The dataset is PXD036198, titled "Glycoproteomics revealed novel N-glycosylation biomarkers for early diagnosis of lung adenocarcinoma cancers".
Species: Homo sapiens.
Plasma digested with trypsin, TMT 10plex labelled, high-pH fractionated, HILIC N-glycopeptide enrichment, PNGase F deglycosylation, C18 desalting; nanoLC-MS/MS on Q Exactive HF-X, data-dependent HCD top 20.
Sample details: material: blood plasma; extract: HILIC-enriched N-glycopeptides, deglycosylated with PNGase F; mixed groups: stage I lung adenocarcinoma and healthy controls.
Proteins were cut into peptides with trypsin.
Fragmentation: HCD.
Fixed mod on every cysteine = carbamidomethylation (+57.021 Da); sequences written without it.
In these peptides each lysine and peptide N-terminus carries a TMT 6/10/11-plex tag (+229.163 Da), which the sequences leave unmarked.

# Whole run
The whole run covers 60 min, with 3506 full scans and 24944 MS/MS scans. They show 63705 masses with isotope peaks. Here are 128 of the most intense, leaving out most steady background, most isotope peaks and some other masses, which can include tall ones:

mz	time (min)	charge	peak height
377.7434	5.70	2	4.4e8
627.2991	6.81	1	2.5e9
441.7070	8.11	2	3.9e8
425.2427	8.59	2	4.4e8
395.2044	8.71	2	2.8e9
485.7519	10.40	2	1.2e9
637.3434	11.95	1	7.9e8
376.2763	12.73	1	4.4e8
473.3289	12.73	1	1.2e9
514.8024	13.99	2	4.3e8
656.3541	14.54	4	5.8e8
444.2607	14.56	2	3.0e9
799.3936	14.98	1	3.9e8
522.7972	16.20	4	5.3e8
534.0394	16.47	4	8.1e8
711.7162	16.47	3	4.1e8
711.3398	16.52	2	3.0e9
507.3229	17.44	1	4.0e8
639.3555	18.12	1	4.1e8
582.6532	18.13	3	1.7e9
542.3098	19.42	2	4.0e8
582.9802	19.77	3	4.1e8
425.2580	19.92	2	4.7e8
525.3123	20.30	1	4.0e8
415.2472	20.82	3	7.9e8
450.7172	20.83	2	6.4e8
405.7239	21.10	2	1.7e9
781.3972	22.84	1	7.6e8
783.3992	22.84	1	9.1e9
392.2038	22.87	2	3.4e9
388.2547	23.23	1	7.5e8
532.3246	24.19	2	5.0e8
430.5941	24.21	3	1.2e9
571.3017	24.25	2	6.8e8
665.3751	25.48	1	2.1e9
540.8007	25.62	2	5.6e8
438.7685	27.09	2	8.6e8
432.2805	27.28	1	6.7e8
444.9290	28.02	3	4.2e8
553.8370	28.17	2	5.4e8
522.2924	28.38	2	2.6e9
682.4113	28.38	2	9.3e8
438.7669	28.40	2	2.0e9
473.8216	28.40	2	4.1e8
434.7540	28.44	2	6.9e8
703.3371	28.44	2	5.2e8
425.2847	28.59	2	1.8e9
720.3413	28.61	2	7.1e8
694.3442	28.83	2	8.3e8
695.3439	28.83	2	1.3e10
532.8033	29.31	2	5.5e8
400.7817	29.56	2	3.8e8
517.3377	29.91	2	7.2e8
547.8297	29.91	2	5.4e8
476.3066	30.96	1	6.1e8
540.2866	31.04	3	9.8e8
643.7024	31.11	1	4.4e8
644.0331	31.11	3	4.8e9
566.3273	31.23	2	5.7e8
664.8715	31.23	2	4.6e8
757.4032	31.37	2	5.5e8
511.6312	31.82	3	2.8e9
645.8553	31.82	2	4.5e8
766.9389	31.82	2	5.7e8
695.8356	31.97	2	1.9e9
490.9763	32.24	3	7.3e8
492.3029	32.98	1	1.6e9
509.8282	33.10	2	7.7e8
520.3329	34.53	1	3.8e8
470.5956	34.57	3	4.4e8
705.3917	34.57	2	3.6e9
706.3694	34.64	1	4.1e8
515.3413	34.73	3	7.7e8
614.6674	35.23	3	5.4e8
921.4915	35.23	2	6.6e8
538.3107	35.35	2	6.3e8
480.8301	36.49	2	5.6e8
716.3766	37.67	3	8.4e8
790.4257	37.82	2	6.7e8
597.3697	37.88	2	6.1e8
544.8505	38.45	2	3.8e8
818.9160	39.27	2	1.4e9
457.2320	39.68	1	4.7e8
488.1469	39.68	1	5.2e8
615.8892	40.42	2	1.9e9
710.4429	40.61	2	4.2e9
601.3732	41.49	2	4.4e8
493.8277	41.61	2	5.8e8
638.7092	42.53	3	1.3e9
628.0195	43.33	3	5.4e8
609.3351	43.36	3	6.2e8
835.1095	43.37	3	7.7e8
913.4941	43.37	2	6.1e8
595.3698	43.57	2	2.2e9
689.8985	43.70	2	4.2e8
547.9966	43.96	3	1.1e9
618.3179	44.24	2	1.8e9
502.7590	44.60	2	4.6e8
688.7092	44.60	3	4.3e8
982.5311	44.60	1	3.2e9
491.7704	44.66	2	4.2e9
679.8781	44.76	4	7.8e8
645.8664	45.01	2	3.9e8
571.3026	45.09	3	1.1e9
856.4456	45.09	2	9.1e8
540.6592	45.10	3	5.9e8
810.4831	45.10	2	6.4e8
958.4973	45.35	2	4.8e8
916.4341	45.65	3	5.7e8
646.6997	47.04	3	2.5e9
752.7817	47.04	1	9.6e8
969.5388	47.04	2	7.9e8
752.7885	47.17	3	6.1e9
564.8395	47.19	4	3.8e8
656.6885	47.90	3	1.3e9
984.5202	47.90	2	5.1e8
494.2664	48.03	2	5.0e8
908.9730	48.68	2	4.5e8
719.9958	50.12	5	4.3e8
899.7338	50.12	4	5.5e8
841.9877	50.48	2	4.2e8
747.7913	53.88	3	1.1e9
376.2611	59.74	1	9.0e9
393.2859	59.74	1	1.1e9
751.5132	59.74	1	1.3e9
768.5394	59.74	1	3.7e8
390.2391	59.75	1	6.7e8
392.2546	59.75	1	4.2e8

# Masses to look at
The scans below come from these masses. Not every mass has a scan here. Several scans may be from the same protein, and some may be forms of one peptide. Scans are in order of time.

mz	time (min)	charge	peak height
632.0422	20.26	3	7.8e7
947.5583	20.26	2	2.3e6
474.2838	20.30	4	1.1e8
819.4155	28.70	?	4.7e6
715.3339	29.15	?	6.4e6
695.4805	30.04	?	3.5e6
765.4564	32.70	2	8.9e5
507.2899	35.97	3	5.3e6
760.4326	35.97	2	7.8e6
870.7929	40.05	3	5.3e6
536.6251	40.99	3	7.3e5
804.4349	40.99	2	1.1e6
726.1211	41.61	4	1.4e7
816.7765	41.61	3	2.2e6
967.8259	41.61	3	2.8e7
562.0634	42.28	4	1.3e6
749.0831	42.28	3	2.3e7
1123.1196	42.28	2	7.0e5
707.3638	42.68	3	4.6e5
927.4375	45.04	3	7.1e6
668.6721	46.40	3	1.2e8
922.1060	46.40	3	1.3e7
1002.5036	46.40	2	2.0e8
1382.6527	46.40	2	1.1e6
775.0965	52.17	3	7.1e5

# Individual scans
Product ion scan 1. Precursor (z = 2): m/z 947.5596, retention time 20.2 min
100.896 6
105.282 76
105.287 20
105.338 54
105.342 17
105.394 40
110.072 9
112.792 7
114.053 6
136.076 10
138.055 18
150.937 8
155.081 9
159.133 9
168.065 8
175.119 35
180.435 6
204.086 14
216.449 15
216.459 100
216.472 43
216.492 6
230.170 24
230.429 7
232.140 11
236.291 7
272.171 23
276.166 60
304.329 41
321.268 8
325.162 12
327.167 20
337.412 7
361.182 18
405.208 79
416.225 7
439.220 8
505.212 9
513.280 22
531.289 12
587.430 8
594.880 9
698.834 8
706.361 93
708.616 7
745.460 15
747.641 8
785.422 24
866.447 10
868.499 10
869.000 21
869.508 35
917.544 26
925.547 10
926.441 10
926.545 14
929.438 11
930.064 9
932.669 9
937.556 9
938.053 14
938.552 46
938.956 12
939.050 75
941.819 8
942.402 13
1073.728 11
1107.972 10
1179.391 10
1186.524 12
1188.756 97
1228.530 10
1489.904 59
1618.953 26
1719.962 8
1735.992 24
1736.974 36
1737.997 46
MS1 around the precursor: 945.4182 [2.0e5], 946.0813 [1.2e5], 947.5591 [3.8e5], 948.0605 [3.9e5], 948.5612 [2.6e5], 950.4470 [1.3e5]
Assignments:
175.119  y1
230.170  whole tag
276.166  y2
405.208  y3
587.430  b1
937.556  parent-H2O 2+
938.053  parent-H2O 2+ M+1
938.552  parent-H2O 2+ M+2
939.050  parent-H2O 2+ M+3
1073.728  b3
1188.756  b4
Candidates:
  KKEDALN[Deamidated]ETR with an M+2 precursor (very likely)
From: Clusterin (CLU, P10909)

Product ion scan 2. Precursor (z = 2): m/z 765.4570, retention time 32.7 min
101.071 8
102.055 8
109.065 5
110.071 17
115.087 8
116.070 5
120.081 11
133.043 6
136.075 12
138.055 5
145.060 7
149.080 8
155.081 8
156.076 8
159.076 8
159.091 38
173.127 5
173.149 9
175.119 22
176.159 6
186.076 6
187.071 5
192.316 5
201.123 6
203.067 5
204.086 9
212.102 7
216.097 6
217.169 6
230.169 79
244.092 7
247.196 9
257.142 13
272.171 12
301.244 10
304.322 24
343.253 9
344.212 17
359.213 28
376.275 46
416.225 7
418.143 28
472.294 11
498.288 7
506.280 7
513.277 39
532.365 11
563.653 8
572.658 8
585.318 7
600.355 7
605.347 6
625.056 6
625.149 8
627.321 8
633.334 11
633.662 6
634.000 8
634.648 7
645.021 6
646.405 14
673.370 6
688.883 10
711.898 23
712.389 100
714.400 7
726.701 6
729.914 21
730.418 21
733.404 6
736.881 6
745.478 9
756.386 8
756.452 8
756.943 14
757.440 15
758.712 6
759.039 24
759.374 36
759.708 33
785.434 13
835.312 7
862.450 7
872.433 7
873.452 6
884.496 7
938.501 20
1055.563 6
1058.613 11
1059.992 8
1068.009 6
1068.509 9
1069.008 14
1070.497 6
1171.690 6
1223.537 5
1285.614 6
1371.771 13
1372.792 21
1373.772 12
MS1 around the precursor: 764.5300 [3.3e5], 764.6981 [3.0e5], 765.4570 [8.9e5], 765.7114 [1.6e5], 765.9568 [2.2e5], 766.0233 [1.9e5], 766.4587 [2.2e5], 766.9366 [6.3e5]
Assignments:
101.071  imm(Q)
102.055  imm(E)
230.169  whole tag
359.213  b1
376.275  y1
472.294  b2
532.365  y3
600.355  b3
646.405  y4
714.400  b4
745.478  y5
756.452  parent-H2O 2+
756.943  parent-NH3 2+
757.440  a5
785.434  b5
884.496  b6
1055.563  b8
1058.613  y8
1171.690  y9
Candidates:
  EIQNAVNGVK (near certain)
From: Clusterin (CLU, P10909)

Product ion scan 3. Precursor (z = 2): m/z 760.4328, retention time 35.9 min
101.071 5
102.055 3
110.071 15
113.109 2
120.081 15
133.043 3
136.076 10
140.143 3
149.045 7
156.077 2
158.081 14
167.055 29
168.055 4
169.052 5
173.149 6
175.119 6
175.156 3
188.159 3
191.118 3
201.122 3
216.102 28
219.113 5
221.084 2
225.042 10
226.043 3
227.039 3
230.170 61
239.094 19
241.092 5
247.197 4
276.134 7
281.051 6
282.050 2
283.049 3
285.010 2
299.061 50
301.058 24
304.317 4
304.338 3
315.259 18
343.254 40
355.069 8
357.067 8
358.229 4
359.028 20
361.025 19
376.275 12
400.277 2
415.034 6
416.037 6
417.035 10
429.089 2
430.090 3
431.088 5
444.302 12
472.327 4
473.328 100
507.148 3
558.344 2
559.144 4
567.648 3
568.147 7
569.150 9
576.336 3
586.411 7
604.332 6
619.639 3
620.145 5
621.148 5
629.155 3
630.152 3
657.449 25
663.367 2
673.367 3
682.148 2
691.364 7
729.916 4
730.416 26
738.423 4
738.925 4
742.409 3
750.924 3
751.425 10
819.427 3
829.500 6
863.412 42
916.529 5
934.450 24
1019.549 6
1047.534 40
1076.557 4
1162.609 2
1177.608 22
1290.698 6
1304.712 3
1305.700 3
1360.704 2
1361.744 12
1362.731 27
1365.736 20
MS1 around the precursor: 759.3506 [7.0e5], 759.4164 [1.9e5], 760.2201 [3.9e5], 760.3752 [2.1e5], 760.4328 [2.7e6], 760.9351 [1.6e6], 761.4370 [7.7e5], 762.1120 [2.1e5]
Assignments:
133.043  imm(C(cam))
230.170  whole tag
315.259  a1
343.254  b1
376.275  y1
444.302  b2
473.328  y2
576.336  a3
586.411  y3
604.332  b3
657.449  y4
663.367  a4
691.364  b4
751.425  parent-H2O 2+
829.500  y6
863.412  b6
916.529  y7
934.450  b7
1047.534  b8
1076.557  y8
1177.608  y9
Candidates:
  ITCSGDALPK (near certain)
From: Immunoglobulin lambda variable 3-10 (IGLV3-10, A0A075B6K4) (or a close relative)

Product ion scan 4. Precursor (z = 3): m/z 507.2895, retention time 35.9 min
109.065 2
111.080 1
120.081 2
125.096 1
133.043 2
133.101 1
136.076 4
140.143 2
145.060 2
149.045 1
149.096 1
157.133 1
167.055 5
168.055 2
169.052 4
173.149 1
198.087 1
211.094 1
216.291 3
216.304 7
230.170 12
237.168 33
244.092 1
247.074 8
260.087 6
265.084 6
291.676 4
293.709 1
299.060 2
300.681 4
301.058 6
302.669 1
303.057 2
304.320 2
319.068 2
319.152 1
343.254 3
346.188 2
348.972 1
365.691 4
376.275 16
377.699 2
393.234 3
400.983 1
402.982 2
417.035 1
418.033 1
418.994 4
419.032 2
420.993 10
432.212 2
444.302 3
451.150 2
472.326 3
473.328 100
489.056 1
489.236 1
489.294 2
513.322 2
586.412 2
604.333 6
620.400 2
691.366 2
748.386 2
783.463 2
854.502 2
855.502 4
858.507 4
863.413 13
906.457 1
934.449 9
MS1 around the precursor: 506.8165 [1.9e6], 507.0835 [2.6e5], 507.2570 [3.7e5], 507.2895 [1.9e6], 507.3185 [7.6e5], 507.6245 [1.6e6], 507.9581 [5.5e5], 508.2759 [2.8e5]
The same neutral mass as scan 3, at another charge and at about the same time. Recurring here: scan 3's b2, b3, b4, b6, b7, y1, y2 and y3.
Assignments:
133.043  imm(C(cam))
145.060  int SG
230.170  whole tag
237.168  y2 2+
244.092  int GDA
260.087  int SGD
293.709  y3 2+
343.254  b1
376.275  y1
444.302  b2
473.328  y2
586.412  y3
604.333  b3
691.366  b4
748.386  b5
863.413  b6
906.457  a7
934.449  b7
Candidates:
  ITCSGDALPK (near certain)
From: Immunoglobulin lambda variable 3-10 (IGLV3-10, A0A075B6K4) (or a close relative)

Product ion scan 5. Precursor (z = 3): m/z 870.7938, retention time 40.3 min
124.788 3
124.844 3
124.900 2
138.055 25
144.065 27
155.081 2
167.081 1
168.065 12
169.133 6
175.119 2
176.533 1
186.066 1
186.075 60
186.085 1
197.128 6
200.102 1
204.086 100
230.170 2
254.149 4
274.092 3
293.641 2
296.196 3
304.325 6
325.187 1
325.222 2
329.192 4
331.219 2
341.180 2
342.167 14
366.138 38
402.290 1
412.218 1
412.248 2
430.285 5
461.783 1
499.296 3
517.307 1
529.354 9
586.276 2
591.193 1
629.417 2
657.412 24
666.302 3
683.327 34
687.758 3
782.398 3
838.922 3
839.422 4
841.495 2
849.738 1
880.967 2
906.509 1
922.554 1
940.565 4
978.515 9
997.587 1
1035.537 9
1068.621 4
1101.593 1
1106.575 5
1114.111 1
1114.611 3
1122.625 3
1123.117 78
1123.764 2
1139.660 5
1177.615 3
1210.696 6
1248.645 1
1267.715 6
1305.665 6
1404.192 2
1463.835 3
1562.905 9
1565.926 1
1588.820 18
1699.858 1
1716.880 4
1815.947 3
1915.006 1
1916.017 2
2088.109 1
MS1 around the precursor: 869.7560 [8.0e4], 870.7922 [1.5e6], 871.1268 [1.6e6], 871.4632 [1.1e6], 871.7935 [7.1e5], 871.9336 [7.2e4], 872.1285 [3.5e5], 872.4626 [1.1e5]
Assignments:
138.055  ox HexNAc fragment
144.065  ox HexNAc fragment
155.081  int GP
168.065  ox HexNAc-2H2O
169.133  int PV-CO
175.119  y1
186.075  ox HexNAc-H2O
197.128  int PV
200.102  int GAA
204.086  ox HexNAc
230.170  whole tag
254.149  int GPV
293.641  y5 2+
296.196  int PVV
325.187  int VQP
329.192  y3
331.219  b1
341.180  int PSVG
342.167  y6 2+
366.138  ox HexHexNAc
402.290  a2
412.218  int VQPS
430.285  b2
529.354  b3
586.276  y5
629.417  a4
657.412  b4
666.302  y6-NH3
683.327  y6
782.398  y7
841.495  b6
922.554  b7-H2O
940.565  b7
978.515  y9
997.587  b8
1035.537  y10
1068.621  b9
1106.575  y11
1122.625  b10-NH3
1123.117  Y0 2+
1139.660  b10
1177.615  y12
1210.696  b11
1248.645  y13
1267.715  b12
1305.665  y14
1463.835  b14
1562.905  b15
1588.820  y17
1699.858  y18-NH3
1716.880  y18
1815.947  y19
1915.006  y20
1916.017  y20 M+1
Candidates:
  TVVQPSVGAAAGPVVPPCPGR with O-linked sugar of composition HexNAc1Hex1 (+365.132 Da) (unlocalised) (very likely)
From: Alpha-2-HS-glycoprotein (AHSG, P02765)

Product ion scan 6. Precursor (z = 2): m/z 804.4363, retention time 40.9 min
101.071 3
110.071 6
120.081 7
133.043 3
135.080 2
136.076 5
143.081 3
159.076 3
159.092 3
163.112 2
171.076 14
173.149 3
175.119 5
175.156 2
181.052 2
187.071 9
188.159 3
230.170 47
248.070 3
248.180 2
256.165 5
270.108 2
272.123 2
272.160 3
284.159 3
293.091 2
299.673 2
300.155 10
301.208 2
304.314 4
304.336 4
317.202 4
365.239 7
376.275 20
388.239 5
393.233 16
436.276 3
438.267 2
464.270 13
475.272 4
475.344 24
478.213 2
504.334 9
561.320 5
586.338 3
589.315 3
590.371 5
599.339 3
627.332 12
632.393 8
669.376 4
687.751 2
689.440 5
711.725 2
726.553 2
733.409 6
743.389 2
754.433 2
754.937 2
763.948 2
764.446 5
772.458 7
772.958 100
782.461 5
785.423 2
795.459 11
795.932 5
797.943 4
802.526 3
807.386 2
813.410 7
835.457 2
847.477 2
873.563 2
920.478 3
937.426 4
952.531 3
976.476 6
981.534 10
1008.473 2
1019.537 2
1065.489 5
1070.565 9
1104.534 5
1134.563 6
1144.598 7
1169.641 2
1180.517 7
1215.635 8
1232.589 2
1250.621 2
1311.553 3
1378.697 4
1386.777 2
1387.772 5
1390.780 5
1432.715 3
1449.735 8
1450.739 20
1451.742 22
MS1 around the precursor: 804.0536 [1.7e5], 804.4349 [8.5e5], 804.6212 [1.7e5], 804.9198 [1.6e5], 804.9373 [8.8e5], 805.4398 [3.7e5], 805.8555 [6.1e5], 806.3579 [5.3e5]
Assignments:
101.071  imm(Q)
136.076  imm(Y)
159.092  imm(W)
230.170  whole tag
365.239  a1
376.275  y1
393.233  b1
436.276  a2
464.270  b2
504.334  y2
599.339  a3
627.332  b3
632.393  y3
795.459  y4
813.410  b4
976.476  b5
981.534  y5
1104.534  b6
1144.598  y6
1215.635  y7
1232.589  b7
Candidates:
  YAYWYQQK (near certain)
From: Immunoglobulin lambda variable 3-10 (IGLV3-10, A0A075B6K4) (or a close relative)

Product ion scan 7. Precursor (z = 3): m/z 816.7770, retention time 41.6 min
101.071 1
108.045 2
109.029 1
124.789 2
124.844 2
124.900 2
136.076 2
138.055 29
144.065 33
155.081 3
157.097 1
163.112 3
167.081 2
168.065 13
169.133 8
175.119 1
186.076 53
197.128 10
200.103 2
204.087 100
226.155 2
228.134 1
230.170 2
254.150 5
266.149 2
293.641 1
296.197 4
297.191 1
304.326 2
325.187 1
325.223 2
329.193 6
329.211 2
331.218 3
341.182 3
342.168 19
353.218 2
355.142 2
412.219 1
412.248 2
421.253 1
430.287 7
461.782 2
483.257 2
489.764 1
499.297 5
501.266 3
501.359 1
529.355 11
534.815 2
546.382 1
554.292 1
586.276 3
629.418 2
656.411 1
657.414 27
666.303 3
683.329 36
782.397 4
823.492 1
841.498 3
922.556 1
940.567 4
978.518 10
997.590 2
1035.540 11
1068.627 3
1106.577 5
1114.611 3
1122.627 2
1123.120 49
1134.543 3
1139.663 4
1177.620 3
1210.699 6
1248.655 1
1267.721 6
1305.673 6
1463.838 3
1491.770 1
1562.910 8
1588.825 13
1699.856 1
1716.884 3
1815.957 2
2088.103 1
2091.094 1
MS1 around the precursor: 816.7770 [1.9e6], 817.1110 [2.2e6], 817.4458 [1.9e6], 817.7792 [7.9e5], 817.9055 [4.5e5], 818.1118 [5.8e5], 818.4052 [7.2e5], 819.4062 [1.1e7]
Assignments:
101.071  imm(Q)
138.055  ox HexNAc fragment
144.065  ox HexNAc fragment
155.081  int GP
157.097  int VG
168.065  ox HexNAc-2H2O
169.133  int PV-CO
175.119  y1
186.076  ox HexNAc-H2O
197.128  int PV
200.103  int GAA
204.087  ox HexNAc
228.134  int VQ
230.170  whole tag
254.150  int GPV
293.641  y5 2+
296.197  int PVV
325.187  int VQP
329.193  y3
331.218  b1
341.182  int PSVG
342.168  y6 2+
353.218  int GPVV
355.142  int PPC
412.219  int VQPS
430.287  b2
483.257  int PSVGAA
489.764  y9 2+
501.359  a3
529.355  b3
586.276  y5
629.418  a4
657.414  b4
666.303  y6-NH3
683.329  y6
782.397  y7
823.492  b6-H2O
841.498  b6
922.556  b7-H2O
940.567  b7
978.518  y9
997.590  b8
1035.540  y10
1068.627  b9
1106.577  y11
1122.627  b10-NH3
1123.120  Y0 2+
1139.663  b10
1177.620  y12
1210.699  b11
1248.655  y13
1267.721  b12
1305.673  y14
1463.838  b14
1491.770  y16
1562.910  b15
1588.825  y17
1699.856  y18-NH3
1716.884  y18
1815.957  y19
Candidates:
  TVVQPSVGAAAGPVVPPCPGR + O-linked sugar of composition HexNAc1 (+203.079 Da) (site open) (very likely)
From: Alpha-2-HS-glycoprotein (AHSG, P02765)

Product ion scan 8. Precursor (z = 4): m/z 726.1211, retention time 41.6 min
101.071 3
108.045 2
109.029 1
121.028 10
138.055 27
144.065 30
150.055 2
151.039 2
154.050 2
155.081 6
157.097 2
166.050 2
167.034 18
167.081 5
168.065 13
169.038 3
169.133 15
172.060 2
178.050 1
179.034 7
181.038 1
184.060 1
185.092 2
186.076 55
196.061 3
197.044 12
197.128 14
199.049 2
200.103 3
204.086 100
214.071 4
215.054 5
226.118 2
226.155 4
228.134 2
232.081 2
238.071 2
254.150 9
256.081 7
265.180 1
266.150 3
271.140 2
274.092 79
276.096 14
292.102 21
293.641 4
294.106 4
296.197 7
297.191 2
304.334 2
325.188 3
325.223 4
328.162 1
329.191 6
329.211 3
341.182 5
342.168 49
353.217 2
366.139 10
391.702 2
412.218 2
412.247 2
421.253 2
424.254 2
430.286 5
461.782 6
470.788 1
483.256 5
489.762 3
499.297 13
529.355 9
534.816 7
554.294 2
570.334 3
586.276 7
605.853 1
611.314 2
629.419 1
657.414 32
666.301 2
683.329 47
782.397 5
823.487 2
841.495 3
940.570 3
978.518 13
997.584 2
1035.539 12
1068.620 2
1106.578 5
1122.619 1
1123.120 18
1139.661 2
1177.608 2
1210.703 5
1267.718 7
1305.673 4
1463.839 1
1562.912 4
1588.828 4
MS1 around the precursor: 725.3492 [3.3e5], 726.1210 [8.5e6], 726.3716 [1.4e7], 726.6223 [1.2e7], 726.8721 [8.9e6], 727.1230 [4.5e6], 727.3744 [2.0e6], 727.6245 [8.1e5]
Assignments:
101.071  imm(Q)
138.055  ox HexNAc fragment
144.065  ox HexNAc fragment
155.081  int GP
157.097  int VG
167.081  int PS-H2O
168.065  ox HexNAc-2H2O
169.133  int PV-CO
185.092  int PS
186.076  ox HexNAc-H2O
197.128  int PV
200.103  int GAA
204.086  ox HexNAc
226.118  int QP
228.134  int VQ
254.150  int GPV
271.140  int GAAA
274.092  ox NeuAc-H2O
292.102  ox NeuAc
293.641  y5 2+
296.197  int PVV
325.188  int VQP
329.191  y3
341.182  int PSVG
342.168  y6 2+
353.217  int GPVV
366.139  ox HexHexNAc
391.702  y7 2+
412.218  int VQPS
424.254  int VVQP
430.286  b2
483.256  int PSVGAA
489.762  y9 2+
529.355  b3
586.276  y5
629.419  a4
657.414  b4
666.301  y6-NH3
683.329  y6
782.397  y7
823.487  b6-H2O
841.495  b6
940.570  b7
978.518  y9
997.584  b8
1035.539  y10
1068.620  b9
1106.578  y11
1123.120  Y0 2+
1139.661  b10
1177.608  y12
1210.703  b11
1267.718  b12
1305.673  y14
1463.839  b14
1562.912  b15
1588.828  y17
Candidates:
  TVVQPSVGAAAGPVVPPCPGR and O-linked sugar of composition HexNAc1Hex1NeuAc1 (+656.228 Da), position not fixed by the fragments (very likely)
From: Alpha-2-HS-glycoprotein (AHSG, P02765)

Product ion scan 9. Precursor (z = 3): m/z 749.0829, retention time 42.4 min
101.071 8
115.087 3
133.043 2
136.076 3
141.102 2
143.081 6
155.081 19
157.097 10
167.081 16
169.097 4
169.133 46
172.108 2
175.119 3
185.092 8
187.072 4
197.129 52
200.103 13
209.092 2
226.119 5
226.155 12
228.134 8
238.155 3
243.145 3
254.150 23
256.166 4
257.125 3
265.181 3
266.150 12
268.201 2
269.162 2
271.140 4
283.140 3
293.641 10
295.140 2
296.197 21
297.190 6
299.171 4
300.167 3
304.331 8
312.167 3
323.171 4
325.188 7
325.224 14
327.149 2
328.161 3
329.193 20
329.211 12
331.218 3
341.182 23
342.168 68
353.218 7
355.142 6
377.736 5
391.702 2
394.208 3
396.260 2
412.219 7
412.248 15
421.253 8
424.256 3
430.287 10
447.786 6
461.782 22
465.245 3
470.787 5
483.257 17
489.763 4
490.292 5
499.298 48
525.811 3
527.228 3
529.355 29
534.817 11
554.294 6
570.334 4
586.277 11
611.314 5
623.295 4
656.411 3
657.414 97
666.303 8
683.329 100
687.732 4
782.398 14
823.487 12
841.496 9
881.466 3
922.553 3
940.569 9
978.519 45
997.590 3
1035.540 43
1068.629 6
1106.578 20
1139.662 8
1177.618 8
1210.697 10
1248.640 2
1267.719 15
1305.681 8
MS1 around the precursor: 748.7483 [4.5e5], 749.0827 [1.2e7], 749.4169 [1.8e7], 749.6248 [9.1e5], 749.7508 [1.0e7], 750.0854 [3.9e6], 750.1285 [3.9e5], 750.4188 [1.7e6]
Assignments:
101.071  imm(Q)
115.087  int AA-CO
133.043  imm(C(cam))
143.081  int AA
155.081  int GP
157.097  int VG
167.081  int PS-H2O
169.133  int PV-CO
175.119  y1
185.092  int PS
197.129  int PV
200.103  int GAA
226.119  int QP
228.134  int VQ
254.150  int GPV
271.140  int GAAA
293.641  y5 2+
296.197  int PVV
299.171  int VGAA
312.167  y3-NH3
325.188  int VQP
329.193  y3
331.218  b1
341.182  int PSVG
342.168  y6 2+
353.218  int GPVV
355.142  int PPC
391.702  y7 2+
412.219  int VQPS
424.256  int VVQP
430.287  b2
483.257  int PSVGAA
489.763  y9 2+
529.355  b3
586.277  y5
657.414  b4
666.303  y6-NH3
683.329  y6
782.398  y7
823.487  b6-H2O
841.496  b6
881.466  y8
922.553  b7-H2O
940.569  b7
978.519  y9
997.590  b8
1035.540  y10
1068.629  b9
1106.578  y11
1139.662  b10
1177.618  y12
1210.697  b11
1267.719  b12
1305.681  y14
Candidates:
  TVVQPSVGAAAGPVVPPCPGR (near certain)
From: Alpha-2-HS-glycoprotein (AHSG, P02765)

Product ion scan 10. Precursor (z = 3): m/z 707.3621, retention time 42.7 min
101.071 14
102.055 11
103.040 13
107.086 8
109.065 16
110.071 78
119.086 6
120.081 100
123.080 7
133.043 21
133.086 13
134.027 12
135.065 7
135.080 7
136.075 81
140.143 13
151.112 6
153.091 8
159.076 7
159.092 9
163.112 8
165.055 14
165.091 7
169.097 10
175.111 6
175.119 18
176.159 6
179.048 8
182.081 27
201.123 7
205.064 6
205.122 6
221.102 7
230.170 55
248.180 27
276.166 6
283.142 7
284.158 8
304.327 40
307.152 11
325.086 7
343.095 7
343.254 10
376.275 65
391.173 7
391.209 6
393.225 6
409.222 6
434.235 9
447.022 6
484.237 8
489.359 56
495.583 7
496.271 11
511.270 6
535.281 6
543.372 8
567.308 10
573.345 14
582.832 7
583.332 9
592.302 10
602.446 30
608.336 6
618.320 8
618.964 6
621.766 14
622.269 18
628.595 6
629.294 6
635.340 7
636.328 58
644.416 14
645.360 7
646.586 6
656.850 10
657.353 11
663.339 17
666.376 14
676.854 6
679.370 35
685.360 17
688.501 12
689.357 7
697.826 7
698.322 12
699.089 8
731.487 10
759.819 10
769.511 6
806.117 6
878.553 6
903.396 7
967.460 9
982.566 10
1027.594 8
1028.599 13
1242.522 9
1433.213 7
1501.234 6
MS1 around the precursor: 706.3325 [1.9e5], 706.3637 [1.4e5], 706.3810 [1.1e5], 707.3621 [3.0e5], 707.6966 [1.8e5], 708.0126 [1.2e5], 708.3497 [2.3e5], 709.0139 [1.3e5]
Assignments:
102.055  imm(E)
110.071  imm(H)
120.081  imm(F)
133.043  imm(C(cam))
230.170  whole tag
284.158  b3 2+
376.275  y1
484.237  b7 2+
489.359  y2
496.271  b2
567.308  b3
602.446  y3
621.766  b9 2+
622.269  b9 2+ M+1
663.339  y9 2+
666.376  b4
731.487  y4
759.819  b11 2+
878.553  y5
967.460  b7
1242.522  b9
Candidates:
  EHAVEGDCDFQ[Deamidated]LLK (near certain)
From: Alpha-2-HS-glycoprotein (AHSG, P02765)

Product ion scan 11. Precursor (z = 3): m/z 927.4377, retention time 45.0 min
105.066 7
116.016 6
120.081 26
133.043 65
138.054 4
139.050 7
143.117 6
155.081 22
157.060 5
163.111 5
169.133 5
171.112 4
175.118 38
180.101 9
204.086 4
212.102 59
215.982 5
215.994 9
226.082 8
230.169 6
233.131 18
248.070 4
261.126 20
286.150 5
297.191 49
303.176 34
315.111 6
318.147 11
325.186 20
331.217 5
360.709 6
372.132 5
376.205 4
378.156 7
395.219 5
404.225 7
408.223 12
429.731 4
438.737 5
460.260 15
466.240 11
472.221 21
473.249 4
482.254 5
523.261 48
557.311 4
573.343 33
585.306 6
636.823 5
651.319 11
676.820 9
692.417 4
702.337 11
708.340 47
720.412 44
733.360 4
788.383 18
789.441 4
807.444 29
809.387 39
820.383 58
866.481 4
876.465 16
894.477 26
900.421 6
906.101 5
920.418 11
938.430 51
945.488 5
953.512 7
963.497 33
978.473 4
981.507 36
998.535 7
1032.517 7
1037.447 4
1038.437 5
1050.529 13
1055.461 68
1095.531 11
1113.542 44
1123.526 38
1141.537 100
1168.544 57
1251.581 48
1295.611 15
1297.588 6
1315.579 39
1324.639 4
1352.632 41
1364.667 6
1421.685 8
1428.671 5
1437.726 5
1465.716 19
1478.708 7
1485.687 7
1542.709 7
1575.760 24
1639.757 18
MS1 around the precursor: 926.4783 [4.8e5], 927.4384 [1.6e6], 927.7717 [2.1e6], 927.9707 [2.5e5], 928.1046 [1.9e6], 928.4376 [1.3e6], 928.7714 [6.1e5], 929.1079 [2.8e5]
Assignments:
120.081  imm(F)
133.043  imm(C(cam))
143.117  int GI-CO
155.081  int PG
171.112  int GI
175.118  y1
212.102  int PGG
230.169  whole tag
233.131  int IM[Oxidation]-CO
248.070  int SC
261.126  int IM[Oxidation]
286.150  y2-NH3
303.176  y2
315.111  int CPG
318.147  int GIM[Oxidation]
325.186  int PGGI
331.217  b1
372.132  int CPGG
460.260  b2
466.240  y3
472.221  int PGGIM[Oxidation]
523.261  y4
573.343  b3
585.306  int PGGIM[Oxidation]L
651.319  y5
692.417  a4
708.340  y6
720.412  b4
807.444  b5
809.387  y7
866.481  a6
876.465  b6-H2O
894.477  b6
920.418  y8-H2O
938.430  y8
953.512  a7
963.497  b7-H2O
981.507  b7
1113.542  a8
1123.526  b8-H2O
1141.537  b8
1295.611  b10
1324.639  a11
1352.632  b11
1437.726  a12
1465.716  b12
Candidates:
  TELFSSSCPGGIM[Oxidation]LN[Deamidated]ETGQGYQR with an M+2 precursor (very likely)
  TELFSSSCPGGIM[Oxidation]LNETGQGYQR with an M+3 precursor (long shot)
The extra dalton could be deamidation or an isotope peak.
From: Apolipoprotein M (APOM, O95445)

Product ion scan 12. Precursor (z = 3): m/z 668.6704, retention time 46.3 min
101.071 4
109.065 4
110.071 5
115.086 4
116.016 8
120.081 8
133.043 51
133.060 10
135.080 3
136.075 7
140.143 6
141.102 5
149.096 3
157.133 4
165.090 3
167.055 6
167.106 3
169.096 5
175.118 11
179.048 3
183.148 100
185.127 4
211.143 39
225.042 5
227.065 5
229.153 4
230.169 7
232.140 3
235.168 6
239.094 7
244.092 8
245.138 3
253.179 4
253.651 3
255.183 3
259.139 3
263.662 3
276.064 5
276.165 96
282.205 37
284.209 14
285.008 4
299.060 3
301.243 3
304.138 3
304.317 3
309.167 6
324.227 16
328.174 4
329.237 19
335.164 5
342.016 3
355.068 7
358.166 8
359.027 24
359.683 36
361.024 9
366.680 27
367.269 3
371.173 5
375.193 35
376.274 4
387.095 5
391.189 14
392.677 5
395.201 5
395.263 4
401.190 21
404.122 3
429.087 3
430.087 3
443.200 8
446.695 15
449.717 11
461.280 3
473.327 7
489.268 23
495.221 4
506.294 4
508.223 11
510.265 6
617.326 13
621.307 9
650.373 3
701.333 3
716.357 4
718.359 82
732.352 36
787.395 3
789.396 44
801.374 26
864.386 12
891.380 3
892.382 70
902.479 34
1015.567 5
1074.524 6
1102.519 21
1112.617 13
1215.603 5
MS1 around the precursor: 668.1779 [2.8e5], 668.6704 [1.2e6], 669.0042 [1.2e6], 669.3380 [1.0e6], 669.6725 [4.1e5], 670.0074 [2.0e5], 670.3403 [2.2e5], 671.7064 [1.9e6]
Assignments:
101.071  imm(Q)
133.043  imm(C(cam))
175.118  y1
230.169  whole tag
259.139  y2-NH3
276.165  y2
301.243  a1
324.227  int PLL
329.237  b1
371.173  int CPL
391.189  y3
395.263  int PLLA
404.122  int CQD
489.268  b2
617.326  b3
716.357  y6
732.352  b4
787.395  y7
864.386  a5
892.382  b5
1074.524  a7
1102.519  b7
1215.603  b8
Candidates:
  VCQDCPLLAPLN[Deamidated]DTR with an M+2 precursor (very likely)
From: Alpha-2-HS-glycoprotein (AHSG, P02765)

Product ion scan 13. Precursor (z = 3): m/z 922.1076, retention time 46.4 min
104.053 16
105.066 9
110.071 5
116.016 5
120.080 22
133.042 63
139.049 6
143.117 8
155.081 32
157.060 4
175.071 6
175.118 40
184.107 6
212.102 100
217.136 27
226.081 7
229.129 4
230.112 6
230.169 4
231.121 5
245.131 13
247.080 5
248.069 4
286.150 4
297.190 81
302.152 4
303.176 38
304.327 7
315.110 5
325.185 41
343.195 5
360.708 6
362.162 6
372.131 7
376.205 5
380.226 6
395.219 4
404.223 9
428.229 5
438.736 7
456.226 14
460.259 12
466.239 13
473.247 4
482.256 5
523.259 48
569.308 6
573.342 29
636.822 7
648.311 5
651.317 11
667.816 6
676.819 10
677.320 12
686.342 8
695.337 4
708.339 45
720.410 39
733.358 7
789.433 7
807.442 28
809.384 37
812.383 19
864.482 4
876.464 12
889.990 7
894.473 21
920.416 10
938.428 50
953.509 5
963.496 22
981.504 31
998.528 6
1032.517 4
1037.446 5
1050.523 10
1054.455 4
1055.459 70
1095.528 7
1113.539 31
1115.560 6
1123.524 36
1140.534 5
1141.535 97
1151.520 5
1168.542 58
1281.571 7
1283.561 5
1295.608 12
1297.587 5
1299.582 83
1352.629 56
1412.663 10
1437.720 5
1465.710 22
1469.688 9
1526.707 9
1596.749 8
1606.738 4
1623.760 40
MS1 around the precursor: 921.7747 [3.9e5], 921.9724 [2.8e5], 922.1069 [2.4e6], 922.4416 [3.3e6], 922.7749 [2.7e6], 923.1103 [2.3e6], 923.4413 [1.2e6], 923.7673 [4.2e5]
Assignments:
104.053  imm(M)
120.080  imm(F)
133.042  imm(C(cam))
155.081  int PG
157.060  int SS-H2O
175.071  int SS
175.118  y1
212.102  int PGG
217.136  int IM-CO
230.169  whole tag
245.131  int IM
248.069  int SC
286.150  y2-NH3
302.152  int GIM
303.176  y2
315.110  int CPG
325.185  int PGGI
372.131  int CPGG
456.226  int PGGIM
460.259  b2
466.239  y3
523.259  y4
569.308  int PGGIML
573.342  b3
651.317  y5
708.339  y6
720.410  b4
789.433  b5-H2O
807.442  b5
809.384  y7
876.464  b6-H2O
894.473  b6
920.416  y8-H2O
938.428  y8
953.509  a7
963.496  b7-H2O
981.504  b7
1113.539  a8
1123.524  b8-H2O
1141.535  b8
1295.608  b10
1297.587  y11
1352.629  b11
1437.720  a12
1465.710  b12
1596.749  b13
Candidates:
  TELFSSSCPGGIMLN[Deamidated]ETGQGYQR with an M+2 precursor (very likely)
From: Apolipoprotein M (APOM, O95445)

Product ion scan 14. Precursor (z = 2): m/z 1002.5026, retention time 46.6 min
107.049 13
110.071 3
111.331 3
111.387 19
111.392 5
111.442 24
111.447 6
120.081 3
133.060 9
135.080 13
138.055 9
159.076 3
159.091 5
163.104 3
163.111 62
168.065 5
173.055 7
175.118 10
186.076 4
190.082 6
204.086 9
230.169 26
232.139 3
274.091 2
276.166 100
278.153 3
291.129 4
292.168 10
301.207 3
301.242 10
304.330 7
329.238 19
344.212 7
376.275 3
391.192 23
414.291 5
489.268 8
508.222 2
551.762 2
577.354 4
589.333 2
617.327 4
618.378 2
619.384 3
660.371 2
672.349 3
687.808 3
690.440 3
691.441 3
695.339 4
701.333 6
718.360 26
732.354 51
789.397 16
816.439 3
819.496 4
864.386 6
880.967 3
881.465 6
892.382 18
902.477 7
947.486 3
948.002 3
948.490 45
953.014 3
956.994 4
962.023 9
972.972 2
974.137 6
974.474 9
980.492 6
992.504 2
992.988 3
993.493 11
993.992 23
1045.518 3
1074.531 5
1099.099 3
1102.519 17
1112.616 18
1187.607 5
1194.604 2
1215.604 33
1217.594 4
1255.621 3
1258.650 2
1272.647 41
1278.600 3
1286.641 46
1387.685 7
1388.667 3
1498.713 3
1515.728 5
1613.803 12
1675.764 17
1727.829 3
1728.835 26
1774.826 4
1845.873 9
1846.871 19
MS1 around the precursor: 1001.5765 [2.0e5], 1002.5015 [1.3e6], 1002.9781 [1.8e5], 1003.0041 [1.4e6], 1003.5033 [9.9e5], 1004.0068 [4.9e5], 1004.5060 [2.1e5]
Assignments:
175.118  y1
230.169  whole tag
276.166  y2
301.242  a1
329.238  b1
391.192  y3
489.268  b2
589.333  a3
617.327  b3
732.354  b4
864.386  a5
892.382  b5
992.988  parent-NH3 2+
993.493  parent-NH3 2+ M+1
993.992  parent-NH3 2+ M+2
1074.531  a7
1102.519  b7
1187.607  a8
1215.604  b8
1258.650  a9
1286.641  b9
Candidates:
  VCQDCPLLAPLN[Deamidated]DTR with an M+2 precursor (very likely)
From: Alpha-2-HS-glycoprotein (AHSG, P02765)

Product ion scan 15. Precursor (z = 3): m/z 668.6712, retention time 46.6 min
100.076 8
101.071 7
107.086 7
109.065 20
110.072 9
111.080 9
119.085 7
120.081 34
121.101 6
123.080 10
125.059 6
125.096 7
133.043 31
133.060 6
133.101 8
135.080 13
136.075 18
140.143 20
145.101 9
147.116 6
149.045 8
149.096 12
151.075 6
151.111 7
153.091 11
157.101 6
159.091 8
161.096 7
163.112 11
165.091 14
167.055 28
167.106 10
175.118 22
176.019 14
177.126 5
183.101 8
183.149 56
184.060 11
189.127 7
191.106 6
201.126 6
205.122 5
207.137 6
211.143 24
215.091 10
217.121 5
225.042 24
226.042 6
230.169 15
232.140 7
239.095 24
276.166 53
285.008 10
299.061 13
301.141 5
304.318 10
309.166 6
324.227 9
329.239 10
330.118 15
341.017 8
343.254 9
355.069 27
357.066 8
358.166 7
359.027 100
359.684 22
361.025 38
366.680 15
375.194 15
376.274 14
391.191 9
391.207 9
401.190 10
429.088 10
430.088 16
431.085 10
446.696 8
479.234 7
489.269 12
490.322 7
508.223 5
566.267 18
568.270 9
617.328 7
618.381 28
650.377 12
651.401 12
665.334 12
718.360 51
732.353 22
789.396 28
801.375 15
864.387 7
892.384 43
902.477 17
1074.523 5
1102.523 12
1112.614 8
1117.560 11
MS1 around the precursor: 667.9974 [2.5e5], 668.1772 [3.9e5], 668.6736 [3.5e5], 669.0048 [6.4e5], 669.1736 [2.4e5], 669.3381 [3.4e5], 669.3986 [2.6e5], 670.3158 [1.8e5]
Assignments:
101.071  imm(Q)
133.043  imm(C(cam))
175.118  y1
230.169  whole tag
276.166  y2
329.239  b1
391.191  y3
489.269  b2
617.328  b3
732.353  b4
864.387  a5
892.384  b5
1074.523  a7
1102.523  b7
Candidates:
  VCQDCPLLAPLN[Deamidated]DTR with an M+2 precursor (likely)
  VCQDCPLLAPLNDTR with an M+3 precursor (long shot)
The extra dalton could be deamidation or an isotope peak.
From: Alpha-2-HS-glycoprotein (AHSG, P02765)

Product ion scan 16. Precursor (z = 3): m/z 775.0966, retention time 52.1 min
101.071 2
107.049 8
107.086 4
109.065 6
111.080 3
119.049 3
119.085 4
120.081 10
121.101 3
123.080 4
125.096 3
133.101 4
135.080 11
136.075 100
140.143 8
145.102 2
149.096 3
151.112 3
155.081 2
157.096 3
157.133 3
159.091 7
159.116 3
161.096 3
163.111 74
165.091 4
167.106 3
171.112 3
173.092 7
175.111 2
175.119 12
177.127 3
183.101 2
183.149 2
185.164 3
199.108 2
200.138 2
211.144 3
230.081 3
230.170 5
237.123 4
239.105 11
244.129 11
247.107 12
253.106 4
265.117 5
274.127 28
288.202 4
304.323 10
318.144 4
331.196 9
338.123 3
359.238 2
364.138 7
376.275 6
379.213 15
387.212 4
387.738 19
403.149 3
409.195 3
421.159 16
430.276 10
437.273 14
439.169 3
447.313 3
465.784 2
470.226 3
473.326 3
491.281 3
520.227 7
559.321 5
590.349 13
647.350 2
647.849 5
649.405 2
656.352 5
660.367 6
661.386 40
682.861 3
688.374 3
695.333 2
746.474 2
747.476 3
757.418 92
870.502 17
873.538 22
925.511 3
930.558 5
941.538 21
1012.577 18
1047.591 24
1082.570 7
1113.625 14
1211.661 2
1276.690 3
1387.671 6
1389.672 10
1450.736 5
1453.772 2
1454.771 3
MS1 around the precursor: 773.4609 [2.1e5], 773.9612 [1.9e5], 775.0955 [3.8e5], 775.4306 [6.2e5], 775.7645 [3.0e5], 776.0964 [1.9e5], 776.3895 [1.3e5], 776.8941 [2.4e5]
Assignments:
120.081  imm(F)
136.075  imm(Y)
155.081  int TA-H2O
157.096  int GV
171.112  int VA
173.092  int TA
175.119  y1
183.149  int LP-CO
199.108  int PT
211.144  int LP
230.170  whole tag
237.123  int YT-CO
244.129  int TAA
247.107  int YT-H2O
265.117  int YT
288.202  y2
359.238  y3
379.213  y7 2+
430.276  y4
470.226  int PTEAA
491.281  b3
559.321  y5
590.349  b4
660.367  y6
661.386  b5
757.418  y7
870.502  y8
873.538  b7
930.558  b8
941.538  y9
1012.577  y10
1113.625  y11
1276.690  y12
Candidates:
  GFGVAIVGN[Deamidated]YTAALPTEAALR with an M+2 precursor (likely)
  GFGVAIVGNYTAALPTEAALR with an M+3 precursor (long shot)
The extra dalton could be deamidation or an isotope peak.
From: N-acetylmuramoyl-L-alanine amidase (PGLYRP2, Q96PD5)

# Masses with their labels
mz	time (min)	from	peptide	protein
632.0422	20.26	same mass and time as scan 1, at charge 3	KKEDALN[Deamidated]ETR with an M+2 precursor	CLU
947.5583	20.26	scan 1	KKEDALN[Deamidated]ETR with an M+2 precursor	CLU
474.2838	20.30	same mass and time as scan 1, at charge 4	KKEDALN[Deamidated]ETR with an M+2 precursor	CLU
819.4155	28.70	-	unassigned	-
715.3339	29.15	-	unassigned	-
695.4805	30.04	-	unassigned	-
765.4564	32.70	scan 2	EIQNAVNGVK	CLU
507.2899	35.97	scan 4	ITCSGDALPK	IGLV3-10 (or a close relative)
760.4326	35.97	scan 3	ITCSGDALPK	IGLV3-10 (or a close relative)
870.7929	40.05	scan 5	TVVQPSVGAAAGPVVPPCPGR, carrying O-linked sugar of composition HexNAc1Hex1 (+365.132 Da) at an undetermined site	AHSG
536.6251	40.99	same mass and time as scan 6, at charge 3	YAYWYQQK	IGLV3-10 (or a close relative)
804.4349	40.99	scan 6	YAYWYQQK	IGLV3-10 (or a close relative)
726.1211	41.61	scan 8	TVVQPSVGAAAGPVVPPCPGR with O-linked sugar of composition HexNAc1Hex1NeuAc1 (+656.228 Da) (unlocalised)	AHSG
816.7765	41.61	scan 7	TVVQPSVGAAAGPVVPPCPGR + O-linked sugar of composition HexNAc1 (+203.079 Da) (site open)	AHSG
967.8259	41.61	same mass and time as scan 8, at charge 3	TVVQPSVGAAAGPVVPPCPGR and O-linked sugar of composition HexNAc1Hex1NeuAc1 (+656.228 Da), position not fixed by the fragments	AHSG
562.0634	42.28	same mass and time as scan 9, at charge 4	TVVQPSVGAAAGPVVPPCPGR	AHSG
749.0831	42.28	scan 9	TVVQPSVGAAAGPVVPPCPGR	AHSG
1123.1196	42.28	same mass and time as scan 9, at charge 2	TVVQPSVGAAAGPVVPPCPGR	AHSG
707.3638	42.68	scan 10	EHAVEGDCDFQ[Deamidated]LLK	AHSG
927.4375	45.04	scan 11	TELFSSSCPGGIM[Oxidation]LN[Deamidated]ETGQGYQR with an M+2 precursor	APOM
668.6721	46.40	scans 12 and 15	VCQDCPLLAPLN[Deamidated]DTR with an M+2 precursor	AHSG
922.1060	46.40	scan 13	TELFSSSCPGGIMLN[Deamidated]ETGQGYQR with an M+2 precursor	APOM
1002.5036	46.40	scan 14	VCQDCPLLAPLN[Deamidated]DTR with an M+2 precursor	AHSG
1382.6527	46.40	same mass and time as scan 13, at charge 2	TELFSSSCPGGIMLN[Deamidated]ETGQGYQR with an M+2 precursor	APOM
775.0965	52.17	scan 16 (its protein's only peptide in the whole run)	GFGVAIVGN[Deamidated]YTAALPTEAALR with an M+2 precursor (uncertain)	PGLYRP2 (rests on one peptide)

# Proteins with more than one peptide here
- Scans 1 and 2: 2 peptides of Clusterin (CLU, P10909). These scans cover residues 45-54 and 80-89 of its 449 residues.
- Scans 3, 4 and 6: 2 peptides of Immunoglobulin lambda variable 3-10 (IGLV3-10, A0A075B6K4). These scans cover residues 39-48 and 50-57 of its 115 residues. Each could also come from a close relative.
- Scans 5, 7, 8, 9, 10, 12, 14 and 15: 3 peptides of Alpha-2-HS-glycoprotein (AHSG, P02765). These scans cover residues 107-120, 145-159 and 341-361 of its 367 residues.